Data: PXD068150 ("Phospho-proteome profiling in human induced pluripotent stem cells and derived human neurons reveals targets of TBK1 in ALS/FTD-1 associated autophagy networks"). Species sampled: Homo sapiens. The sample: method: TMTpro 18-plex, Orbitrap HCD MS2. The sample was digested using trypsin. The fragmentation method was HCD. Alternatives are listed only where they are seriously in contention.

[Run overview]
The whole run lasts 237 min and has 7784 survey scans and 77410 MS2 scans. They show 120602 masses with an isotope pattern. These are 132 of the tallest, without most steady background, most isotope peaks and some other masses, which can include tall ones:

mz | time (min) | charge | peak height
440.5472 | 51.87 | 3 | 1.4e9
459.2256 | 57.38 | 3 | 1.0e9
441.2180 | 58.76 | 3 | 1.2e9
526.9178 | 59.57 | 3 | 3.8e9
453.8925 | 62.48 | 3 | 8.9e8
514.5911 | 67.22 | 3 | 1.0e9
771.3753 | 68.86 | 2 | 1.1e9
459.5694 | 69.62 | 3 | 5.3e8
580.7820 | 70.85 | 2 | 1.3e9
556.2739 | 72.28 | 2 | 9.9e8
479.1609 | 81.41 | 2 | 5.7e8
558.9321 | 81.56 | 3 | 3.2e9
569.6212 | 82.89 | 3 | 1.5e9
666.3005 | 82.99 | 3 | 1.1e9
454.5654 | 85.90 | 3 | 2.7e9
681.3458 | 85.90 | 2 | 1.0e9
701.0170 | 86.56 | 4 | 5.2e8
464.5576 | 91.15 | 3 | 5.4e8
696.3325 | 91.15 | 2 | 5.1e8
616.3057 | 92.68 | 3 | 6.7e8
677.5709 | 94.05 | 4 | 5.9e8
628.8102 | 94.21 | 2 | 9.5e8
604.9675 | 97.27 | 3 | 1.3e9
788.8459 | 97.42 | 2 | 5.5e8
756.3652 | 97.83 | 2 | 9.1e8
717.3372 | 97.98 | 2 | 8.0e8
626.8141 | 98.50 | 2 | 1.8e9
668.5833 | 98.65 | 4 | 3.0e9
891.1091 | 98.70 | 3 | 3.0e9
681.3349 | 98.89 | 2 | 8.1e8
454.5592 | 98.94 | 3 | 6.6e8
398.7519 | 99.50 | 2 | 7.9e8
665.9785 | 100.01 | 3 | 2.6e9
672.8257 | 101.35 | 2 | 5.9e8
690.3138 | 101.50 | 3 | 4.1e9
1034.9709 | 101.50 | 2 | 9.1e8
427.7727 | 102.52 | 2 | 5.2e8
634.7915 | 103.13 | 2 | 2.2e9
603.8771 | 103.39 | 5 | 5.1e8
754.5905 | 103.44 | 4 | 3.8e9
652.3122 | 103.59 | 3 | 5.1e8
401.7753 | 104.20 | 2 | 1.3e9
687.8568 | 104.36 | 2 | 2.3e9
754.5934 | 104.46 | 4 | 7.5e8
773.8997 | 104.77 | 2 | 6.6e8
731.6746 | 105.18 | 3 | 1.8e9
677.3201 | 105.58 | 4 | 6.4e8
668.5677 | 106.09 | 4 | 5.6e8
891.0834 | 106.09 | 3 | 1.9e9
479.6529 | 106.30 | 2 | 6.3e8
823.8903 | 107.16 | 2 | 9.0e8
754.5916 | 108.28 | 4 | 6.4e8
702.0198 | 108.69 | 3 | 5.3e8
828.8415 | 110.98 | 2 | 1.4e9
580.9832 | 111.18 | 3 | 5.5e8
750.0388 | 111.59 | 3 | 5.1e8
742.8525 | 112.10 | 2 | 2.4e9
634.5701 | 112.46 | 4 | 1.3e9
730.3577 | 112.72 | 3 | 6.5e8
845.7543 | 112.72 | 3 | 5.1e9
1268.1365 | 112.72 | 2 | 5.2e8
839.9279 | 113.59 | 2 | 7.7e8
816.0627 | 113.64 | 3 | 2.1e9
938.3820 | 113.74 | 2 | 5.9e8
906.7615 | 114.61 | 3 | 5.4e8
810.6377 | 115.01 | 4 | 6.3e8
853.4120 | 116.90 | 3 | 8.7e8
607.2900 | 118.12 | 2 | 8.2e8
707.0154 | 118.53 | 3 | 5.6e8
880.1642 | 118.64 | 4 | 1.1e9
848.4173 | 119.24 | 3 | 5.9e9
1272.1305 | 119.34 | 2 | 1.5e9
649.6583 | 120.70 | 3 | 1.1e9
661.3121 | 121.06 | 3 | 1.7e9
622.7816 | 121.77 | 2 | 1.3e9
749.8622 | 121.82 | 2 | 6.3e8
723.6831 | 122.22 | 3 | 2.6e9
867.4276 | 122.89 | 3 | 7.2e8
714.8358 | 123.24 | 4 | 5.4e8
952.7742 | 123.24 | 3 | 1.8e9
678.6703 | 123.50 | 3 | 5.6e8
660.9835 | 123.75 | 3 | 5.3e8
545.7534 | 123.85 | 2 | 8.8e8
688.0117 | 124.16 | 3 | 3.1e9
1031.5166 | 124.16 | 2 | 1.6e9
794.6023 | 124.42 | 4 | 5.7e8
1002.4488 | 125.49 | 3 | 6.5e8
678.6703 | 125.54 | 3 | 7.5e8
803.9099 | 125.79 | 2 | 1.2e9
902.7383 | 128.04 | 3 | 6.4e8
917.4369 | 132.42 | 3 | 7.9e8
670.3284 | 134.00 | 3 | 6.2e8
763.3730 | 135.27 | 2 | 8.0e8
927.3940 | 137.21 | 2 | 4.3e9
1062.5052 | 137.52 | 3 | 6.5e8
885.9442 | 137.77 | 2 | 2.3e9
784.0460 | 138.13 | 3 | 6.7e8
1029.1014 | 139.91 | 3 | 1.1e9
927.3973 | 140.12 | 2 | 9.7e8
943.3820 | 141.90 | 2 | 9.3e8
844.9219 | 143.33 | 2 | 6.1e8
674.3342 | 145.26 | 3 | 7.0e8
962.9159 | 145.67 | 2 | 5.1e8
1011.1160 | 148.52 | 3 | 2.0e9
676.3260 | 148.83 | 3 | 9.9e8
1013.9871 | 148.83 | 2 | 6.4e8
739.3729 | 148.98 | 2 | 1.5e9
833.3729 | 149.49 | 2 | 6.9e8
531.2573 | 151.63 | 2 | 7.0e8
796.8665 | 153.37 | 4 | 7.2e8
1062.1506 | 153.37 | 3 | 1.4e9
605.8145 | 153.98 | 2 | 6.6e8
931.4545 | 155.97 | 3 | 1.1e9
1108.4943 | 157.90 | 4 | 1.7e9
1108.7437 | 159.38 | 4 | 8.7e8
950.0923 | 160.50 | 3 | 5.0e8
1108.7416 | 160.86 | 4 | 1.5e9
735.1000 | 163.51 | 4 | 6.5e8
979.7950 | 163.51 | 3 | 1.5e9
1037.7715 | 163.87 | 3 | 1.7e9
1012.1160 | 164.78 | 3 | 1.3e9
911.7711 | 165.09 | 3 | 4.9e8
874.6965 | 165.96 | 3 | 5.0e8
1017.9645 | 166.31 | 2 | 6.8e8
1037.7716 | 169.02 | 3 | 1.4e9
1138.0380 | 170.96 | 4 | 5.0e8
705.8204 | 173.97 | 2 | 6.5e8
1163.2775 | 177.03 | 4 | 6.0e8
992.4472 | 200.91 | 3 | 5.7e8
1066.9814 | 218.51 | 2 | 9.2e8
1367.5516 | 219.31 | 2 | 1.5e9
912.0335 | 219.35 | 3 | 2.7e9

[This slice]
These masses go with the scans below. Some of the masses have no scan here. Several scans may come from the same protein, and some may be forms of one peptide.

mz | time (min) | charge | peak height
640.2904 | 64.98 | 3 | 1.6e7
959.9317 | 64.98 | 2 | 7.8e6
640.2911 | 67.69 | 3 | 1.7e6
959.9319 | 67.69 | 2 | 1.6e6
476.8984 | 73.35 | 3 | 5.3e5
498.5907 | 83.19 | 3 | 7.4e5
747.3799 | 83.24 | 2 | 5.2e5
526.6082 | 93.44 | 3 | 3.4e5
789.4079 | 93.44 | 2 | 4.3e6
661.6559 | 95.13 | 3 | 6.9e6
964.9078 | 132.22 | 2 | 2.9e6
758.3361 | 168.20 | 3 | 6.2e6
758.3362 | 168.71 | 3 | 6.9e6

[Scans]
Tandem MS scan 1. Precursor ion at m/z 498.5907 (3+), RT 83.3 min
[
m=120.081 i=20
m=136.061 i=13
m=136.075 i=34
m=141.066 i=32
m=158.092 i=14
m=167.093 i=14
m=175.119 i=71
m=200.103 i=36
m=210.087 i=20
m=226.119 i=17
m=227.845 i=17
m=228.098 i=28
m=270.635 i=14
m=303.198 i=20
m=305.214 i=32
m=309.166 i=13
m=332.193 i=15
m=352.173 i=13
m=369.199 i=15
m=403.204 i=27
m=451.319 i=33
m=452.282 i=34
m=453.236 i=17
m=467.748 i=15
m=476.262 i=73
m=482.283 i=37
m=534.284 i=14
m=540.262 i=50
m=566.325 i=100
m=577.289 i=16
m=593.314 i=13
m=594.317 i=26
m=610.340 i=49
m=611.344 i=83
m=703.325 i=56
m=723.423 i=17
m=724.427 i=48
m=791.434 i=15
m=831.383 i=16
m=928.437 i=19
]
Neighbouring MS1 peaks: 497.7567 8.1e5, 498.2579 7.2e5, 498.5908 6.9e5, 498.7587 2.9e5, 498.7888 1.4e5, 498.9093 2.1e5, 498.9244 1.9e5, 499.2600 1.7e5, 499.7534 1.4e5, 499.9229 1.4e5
Proposed peptide: (tmtpro)-FNPQYHNNR
Reliability: almost certain
Competing matches: -
Ions assigned:
120.081,imm(F)
136.075,imm(Y)
158.092,y1-NH3
175.119,y1
226.119,internal PQ
270.635,y4++
305.214,whole tag
403.204,y3
452.282,b1
540.262,y4
566.325,b2
703.325,y5
791.434,b4
831.383,y6
928.437,y7

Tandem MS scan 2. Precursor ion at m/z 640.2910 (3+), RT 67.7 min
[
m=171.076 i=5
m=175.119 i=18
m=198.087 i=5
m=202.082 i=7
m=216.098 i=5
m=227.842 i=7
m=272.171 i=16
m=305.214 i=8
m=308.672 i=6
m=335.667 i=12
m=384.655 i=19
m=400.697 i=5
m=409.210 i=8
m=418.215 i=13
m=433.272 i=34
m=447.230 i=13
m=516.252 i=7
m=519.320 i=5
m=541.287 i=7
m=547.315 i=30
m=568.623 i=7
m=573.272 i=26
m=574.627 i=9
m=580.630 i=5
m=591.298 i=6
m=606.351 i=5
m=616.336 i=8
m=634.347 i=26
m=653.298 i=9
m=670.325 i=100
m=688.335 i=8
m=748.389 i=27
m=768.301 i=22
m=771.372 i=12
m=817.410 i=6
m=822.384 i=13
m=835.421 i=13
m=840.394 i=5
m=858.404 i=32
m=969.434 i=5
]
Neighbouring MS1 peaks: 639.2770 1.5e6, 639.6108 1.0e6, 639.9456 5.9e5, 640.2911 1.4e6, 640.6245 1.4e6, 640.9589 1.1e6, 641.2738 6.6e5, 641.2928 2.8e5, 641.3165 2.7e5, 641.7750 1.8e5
Proposed peptide: (tmtpro)-QNSNSQSTPGS(ph)SGQR
Reliability: highly likely
Competing matches: -
Ions assigned:
175.119,y1
198.087,internal SQ-H2O
202.082,internal NS
216.098,internal SQ
305.214,whole tag
335.667,y7-H3PO4++
384.655,y7++
433.272,b1
447.230,y4
516.252,y5-H3PO4
519.320,a2
547.315,b2
573.272,y6-H3PO4
606.351,a3
616.336,b3-H2O
634.347,b3
670.325,y7-H3PO4
748.389,b4
768.301,y7
771.372,y8-H3PO4
817.410,b5-H2O
835.421,b5
858.404,y9-H3PO4

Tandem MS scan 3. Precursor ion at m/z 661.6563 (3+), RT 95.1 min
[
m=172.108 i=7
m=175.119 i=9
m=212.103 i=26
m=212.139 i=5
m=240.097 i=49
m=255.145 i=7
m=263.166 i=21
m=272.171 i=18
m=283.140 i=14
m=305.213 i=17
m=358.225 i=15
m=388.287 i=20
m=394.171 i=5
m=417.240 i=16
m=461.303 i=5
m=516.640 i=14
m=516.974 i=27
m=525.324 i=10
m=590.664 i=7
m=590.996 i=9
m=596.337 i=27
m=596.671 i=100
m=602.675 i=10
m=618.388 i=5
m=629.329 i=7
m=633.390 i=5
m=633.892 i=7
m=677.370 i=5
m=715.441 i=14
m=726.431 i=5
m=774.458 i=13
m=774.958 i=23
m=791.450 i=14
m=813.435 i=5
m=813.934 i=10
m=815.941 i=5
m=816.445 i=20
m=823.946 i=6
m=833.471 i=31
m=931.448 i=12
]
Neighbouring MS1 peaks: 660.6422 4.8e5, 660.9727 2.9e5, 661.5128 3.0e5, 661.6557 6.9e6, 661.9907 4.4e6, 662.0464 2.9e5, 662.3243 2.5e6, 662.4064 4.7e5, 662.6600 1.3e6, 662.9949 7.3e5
Proposed peptide: (ac)-S(ph)QPGQK(tmtpro)PAAS(ph)PRPR
Reliability: almost certain
Competing matches: -
Ions assigned:
175.119,y1
240.097,b2-H3PO4
255.145,y2-NH3
263.166,y4++
272.171,y2
283.140,internal QPG
305.213,whole tag
394.171,b4-H3PO4
417.240,y8-H3PO4++
525.324,y4
618.388,internal GQK(tmtpro)
633.390,y9-H3PO4++
633.892,y9-H3PO4++ iso1
715.441,internal PGQK(tmtpro)
774.458,y12-H3PO4++
774.958,y12-H3PO4++ iso1
833.471,y8-H3PO4
931.448,y8

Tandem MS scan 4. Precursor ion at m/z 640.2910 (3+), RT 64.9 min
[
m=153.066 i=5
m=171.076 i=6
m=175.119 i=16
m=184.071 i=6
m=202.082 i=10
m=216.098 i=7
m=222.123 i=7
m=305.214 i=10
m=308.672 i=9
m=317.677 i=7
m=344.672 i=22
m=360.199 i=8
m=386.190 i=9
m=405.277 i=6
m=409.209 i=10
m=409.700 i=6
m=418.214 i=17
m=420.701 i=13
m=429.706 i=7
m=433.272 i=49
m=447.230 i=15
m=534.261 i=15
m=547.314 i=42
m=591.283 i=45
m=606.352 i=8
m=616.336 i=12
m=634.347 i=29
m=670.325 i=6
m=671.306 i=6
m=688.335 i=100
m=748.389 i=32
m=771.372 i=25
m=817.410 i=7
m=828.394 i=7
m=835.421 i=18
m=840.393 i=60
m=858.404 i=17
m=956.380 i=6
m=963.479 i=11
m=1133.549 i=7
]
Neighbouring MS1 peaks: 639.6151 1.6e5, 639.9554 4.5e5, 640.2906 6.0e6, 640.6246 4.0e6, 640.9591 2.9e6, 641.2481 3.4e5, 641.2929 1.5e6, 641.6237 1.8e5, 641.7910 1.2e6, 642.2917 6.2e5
The same precursor as scan 2, but 3 min earlier. A modification may sit on another residue here, which would move the fragments between the two sites. Shared peaks include scan 2's b1, b2, b3, b4, b5, y1 and y4.
Proposed peptide: (tmtpro)-QNSNSQST(ph)PGSSGQR
Reliability: almost certain
Competing matches: -
Ions assigned:
175.119,y1
184.071,internal NS-H2O
202.082,internal NS
216.098,internal SQ
305.214,whole tag
344.672,y7++
360.199,y3
386.190,y8-H3PO4++
405.277,a1
429.706,y9-H3PO4++
433.272,b1
447.230,y4
534.261,y5
547.314,b2
591.283,y6
606.352,a3
616.336,b3-H2O
634.347,b3
670.325,y7-H2O
671.306,y7-NH3
688.335,y7
748.389,b4
771.372,y8-H3PO4
817.410,b5-H2O
835.421,b5
858.404,y9-H3PO4
956.380,y9
963.479,b6
1133.549,b8-H3PO4

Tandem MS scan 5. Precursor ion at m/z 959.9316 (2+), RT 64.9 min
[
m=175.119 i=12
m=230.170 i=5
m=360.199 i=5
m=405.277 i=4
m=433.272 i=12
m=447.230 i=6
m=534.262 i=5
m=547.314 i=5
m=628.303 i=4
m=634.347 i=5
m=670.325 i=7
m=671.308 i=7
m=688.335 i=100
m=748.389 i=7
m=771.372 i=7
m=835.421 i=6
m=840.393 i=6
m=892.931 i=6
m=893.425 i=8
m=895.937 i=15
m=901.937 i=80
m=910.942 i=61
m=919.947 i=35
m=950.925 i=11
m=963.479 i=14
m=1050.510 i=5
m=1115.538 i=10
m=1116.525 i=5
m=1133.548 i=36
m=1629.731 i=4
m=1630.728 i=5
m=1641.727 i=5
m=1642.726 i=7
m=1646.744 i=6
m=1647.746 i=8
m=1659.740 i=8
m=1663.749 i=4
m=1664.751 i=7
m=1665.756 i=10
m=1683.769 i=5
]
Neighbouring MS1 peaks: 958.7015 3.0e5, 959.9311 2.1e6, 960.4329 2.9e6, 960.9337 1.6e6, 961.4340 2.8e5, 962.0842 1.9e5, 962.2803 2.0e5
Same neutral mass as scan 2, at another charge, but 3 min earlier. A modification may sit on another residue here, which would move the fragments between the two sites. The peaks in common include that scan's b1, b2, b3, b4, b5, y1 and y4.
Proposed peptide: (tmtpro)-QNSNSQST(ph)PGSSGQR
Reliability: almost certain
Competing matches: -
Ions assigned:
175.119,y1
360.199,y3
405.277,a1
433.272,b1
447.230,y4
534.262,y5
547.314,b2
634.347,b3
670.325,y7-H2O
671.308,y7-NH3
688.335,y7
748.389,b4
771.372,y8-H3PO4
835.421,b5
910.942,p-H3PO4++
950.925,p-H2O++
963.479,b6
1050.510,b7
1133.548,b8-H3PO4

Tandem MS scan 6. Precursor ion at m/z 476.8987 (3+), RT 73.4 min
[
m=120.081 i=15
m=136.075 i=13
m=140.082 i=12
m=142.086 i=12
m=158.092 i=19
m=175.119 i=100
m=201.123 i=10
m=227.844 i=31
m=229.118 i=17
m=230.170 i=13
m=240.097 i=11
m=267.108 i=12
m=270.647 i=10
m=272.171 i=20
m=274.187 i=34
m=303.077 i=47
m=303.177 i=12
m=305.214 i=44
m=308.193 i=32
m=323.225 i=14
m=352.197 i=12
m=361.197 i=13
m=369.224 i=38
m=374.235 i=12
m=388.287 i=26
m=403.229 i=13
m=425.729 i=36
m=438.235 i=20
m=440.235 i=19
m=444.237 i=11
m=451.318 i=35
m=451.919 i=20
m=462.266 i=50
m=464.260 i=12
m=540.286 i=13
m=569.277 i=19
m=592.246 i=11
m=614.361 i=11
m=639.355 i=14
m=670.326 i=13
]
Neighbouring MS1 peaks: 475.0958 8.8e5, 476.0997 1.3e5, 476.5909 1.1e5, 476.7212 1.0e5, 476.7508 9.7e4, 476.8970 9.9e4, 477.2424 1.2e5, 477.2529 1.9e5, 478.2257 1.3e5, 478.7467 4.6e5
Proposed peptide: (tmtpro)-S(ph)SSLTEHQR
Reliability: about even
Competing matches: (tmtpro)-SS(ph)SLTEHQR, less likely; (tmtpro)-SSS(ph)LTEHQR, less likely
Same sequence; the site is what is uncertain.
Ions assigned for the first candidate:
158.092,y1-NH3
175.119,y1
303.177,y2
305.214,whole tag
440.235,y3
444.237,p-H3PO4+++
569.277,y4
670.326,y5

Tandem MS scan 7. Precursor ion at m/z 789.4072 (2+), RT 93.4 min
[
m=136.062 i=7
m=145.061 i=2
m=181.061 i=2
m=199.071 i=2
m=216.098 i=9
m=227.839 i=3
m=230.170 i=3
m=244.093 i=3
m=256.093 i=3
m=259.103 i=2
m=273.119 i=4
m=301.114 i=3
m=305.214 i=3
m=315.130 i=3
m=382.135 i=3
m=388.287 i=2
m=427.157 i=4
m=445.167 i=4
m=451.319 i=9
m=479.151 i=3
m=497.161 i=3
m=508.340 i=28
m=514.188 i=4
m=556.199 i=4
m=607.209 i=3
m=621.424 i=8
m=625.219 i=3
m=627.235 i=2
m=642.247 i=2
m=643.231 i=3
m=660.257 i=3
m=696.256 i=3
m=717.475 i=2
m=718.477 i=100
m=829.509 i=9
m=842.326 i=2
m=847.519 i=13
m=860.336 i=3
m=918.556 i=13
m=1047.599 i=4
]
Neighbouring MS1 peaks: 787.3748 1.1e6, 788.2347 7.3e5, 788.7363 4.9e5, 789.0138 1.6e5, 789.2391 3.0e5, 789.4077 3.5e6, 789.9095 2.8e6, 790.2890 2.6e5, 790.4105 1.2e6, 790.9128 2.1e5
Proposed peptide: SQGSGNEAEPLGK(tmtpro)
Reliability: almost certain
Competing matches: -
Ions assigned:
145.061,internal GS
199.071,b2-NH3
216.098,b2
244.093,internal NE
256.093,b3-NH3
259.103,internal SGN
273.119,b3
301.114,internal GNE
305.214,whole tag
315.130,internal NEA
451.319,y1
508.340,y2
514.188,b6-NH3
621.424,y3
642.247,b7-H2O
643.231,b7-NH3
660.257,b7
718.477,y4
829.509,y5-H2O
842.326,b9-H2O
847.519,y5
860.336,b9
918.556,y6
1047.599,y7

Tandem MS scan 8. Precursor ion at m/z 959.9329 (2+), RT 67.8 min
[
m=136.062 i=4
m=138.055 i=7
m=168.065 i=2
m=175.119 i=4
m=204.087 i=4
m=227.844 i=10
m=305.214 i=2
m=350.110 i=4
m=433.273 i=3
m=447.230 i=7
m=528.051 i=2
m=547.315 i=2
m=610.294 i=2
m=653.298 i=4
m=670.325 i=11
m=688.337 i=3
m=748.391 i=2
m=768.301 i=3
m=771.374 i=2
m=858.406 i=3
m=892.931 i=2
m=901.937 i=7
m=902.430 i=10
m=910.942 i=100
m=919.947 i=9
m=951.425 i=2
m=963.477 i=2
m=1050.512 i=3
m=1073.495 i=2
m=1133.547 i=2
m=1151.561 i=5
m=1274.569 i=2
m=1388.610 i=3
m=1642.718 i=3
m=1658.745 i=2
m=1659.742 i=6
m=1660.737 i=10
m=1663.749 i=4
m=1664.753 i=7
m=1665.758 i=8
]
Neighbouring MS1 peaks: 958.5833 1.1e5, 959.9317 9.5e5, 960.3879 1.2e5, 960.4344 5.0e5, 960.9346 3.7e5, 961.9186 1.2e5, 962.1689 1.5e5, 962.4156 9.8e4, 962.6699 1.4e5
The same neutral mass as scan 2, in a different charge state and at about the same time. The peaks in common include scan 2's b1, b2, b4, y1, y4 and y7.
Proposed peptide: (tmtpro)-QNSNSQSTPGS(ph)SGQR
Reliability: highly likely
Competing matches: -
Ions assigned:
175.119,y1
305.214,whole tag
433.273,b1
447.230,y4
547.315,b2
670.325,y7-H3PO4
748.391,b4
768.301,y7
771.374,y8-H3PO4
858.406,y9-H3PO4
910.942,p-H3PO4++
951.425,p-NH3++
963.477,b6
1050.512,b7
1073.495,y11-H3PO4
1133.547,b8-H2O
1151.561,b8
1274.569,y13-H3PO4
1388.610,y14-H3PO4

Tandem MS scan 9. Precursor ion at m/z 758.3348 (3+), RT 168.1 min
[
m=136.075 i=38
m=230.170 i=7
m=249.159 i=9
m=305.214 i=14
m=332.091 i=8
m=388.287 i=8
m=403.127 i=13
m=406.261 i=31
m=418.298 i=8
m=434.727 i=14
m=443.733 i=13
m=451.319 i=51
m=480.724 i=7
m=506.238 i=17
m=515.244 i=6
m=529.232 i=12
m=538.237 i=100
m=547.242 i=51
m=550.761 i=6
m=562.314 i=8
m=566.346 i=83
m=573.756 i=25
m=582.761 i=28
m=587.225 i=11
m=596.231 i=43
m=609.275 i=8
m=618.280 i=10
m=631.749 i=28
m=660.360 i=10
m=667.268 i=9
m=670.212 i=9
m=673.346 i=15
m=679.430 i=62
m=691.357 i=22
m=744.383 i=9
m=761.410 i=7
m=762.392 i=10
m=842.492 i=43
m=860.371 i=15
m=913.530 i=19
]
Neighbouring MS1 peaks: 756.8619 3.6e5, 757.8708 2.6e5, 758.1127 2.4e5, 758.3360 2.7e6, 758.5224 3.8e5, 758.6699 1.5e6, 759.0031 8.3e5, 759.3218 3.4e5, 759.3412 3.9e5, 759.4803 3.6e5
Proposed peptide: (tmtpro)-TSS(ph)EAS(ph)M(ox)DAAYLDK(tmtpro)
Reliability: more likely than not
Competing matches: (tmtpro)-TS(ph)SEAS(ph)M(ox)DAAYLDK(tmtpro), less likely
Same sequence; the site is what is uncertain.
Ions assigned for the first candidate:
136.075,imm(Y)
305.214,whole tag
406.261,b1
451.319,y1
562.314,b3-H3PO4
566.346,y2
679.430,y3
691.357,b4-H3PO4
762.392,b5-H3PO4
842.492,y4
860.371,b5
913.530,y5

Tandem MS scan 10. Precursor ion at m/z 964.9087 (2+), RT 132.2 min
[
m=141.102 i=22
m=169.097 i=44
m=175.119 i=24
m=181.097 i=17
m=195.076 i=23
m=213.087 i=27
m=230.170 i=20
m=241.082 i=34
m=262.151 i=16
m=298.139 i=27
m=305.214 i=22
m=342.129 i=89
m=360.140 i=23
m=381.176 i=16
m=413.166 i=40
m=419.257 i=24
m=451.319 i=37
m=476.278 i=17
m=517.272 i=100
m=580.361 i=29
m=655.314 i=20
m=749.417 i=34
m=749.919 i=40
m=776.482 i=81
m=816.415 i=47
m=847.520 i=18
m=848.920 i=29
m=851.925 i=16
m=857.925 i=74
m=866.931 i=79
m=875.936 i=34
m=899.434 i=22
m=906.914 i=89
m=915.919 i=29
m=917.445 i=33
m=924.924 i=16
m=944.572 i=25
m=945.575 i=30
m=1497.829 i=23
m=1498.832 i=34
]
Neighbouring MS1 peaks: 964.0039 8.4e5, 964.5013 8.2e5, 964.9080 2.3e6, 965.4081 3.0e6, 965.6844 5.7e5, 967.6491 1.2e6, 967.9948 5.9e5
Proposed peptide: (tmtpro)-NGPSSS(ph)PFSS(ph)PASSR
Reliability: about even
Competing matches: (tmtpro)-NGPS(ph)SSPFSS(ph)PASSR, less likely; (tmtpro)-NGPSS(ph)SPFSS(ph)PASSR, less likely; (tmtpro)-NGPSSS(ph)PFS(ph)SPASSR, less likely
Same sequence; the site is what is uncertain.
Ions assigned for the first candidate:
175.119,y1
262.151,y2
305.214,whole tag
419.257,b1
476.278,b2
517.272,y5
816.415,b6-H3PO4
915.919,p-H3PO4++
917.445,y9-H3PO4

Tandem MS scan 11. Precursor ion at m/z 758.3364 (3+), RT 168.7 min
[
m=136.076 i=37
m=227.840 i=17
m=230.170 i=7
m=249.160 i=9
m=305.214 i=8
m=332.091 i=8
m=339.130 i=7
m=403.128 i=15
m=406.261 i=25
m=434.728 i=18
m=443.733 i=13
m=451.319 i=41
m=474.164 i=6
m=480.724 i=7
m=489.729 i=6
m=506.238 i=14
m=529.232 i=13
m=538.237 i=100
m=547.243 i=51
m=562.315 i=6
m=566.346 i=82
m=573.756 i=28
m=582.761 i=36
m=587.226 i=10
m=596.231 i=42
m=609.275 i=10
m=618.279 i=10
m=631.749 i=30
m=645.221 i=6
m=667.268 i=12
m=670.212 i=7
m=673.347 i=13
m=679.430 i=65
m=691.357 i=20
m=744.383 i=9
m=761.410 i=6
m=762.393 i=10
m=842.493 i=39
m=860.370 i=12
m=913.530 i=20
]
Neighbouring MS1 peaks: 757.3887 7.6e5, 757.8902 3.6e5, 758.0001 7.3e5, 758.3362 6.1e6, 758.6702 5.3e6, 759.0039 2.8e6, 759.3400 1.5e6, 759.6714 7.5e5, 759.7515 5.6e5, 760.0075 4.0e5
Proposed peptide: (tmtpro)-TSS(ph)EAS(ph)M(ox)DAAYLDK(tmtpro)
Reliability: more likely than not
Competing matches: (tmtpro)-TS(ph)SEAS(ph)M(ox)DAAYLDK(tmtpro), less likely
Same sequence; the site is what is uncertain.
Ions assigned for the first candidate:
136.076,imm(Y)
305.214,whole tag
406.261,b1
451.319,y1
562.315,b3-H3PO4
566.346,y2
679.430,y3
691.357,b4-H3PO4
762.393,b5-H3PO4
842.493,y4
860.370,b5
913.530,y5

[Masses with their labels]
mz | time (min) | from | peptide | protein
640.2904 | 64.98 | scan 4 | (tmtpro)-QNSNSQST(ph)PGSSGQR | POM121 (or a close relative)
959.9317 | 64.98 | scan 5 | (tmtpro)-QNSNSQST(ph)PGSSGQR | POM121 (or a close relative)
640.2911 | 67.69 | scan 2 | (tmtpro)-QNSNSQSTPGS(ph)SGQR | POM121 (or a close relative)
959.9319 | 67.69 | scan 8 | (tmtpro)-QNSNSQSTPGS(ph)SGQR | POM121 (or a close relative)
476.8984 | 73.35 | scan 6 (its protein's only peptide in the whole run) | (tmtpro)-S(ph)SSLTEHQR (site uncertain) | ZNF391 (rests on one peptide)
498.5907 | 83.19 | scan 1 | (tmtpro)-FNPQYHNNR | SPATS2L
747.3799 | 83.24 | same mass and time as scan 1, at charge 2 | (tmtpro)-FNPQYHNNR | SPATS2L
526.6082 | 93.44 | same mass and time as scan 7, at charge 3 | SQGSGNEAEPLGK(tmtpro) | SPATS2L
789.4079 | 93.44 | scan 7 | SQGSGNEAEPLGK(tmtpro) | SPATS2L
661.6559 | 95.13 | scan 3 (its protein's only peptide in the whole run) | (ac)-S(ph)QPGQK(tmtpro)PAAS(ph)PRPR | CAST (rests on one peptide)
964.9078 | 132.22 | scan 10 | (tmtpro)-NGPSSS(ph)PFSS(ph)PASSR (site uncertain) | POM121 (or a close relative)
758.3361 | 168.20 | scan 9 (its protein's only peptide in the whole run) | (tmtpro)-TSS(ph)EAS(ph)M(ox)DAAYLDK(tmtpro) (site uncertain) | OBI1 (rests on one peptide)
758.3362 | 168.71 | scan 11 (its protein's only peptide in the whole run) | (tmtpro)-TSS(ph)EAS(ph)M(ox)DAAYLDK(tmtpro) (site uncertain) | OBI1 (rests on one peptide)

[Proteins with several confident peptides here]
- Scans 1 and 7: 2 peptides of SPATS2-like protein (SPATS2L, Q9NUQ6). These scans cover residues 437-445 and 452-464 of its 558 residues.
- Scans 2, 4, 5, 8 and 10: 2 peptides of Nuclear envelope pore membrane protein POM 121 (POM121, Q96HA1). These scans cover residues 430-444 and 490-504 of its 1249 residues. Each could also come from a close relative.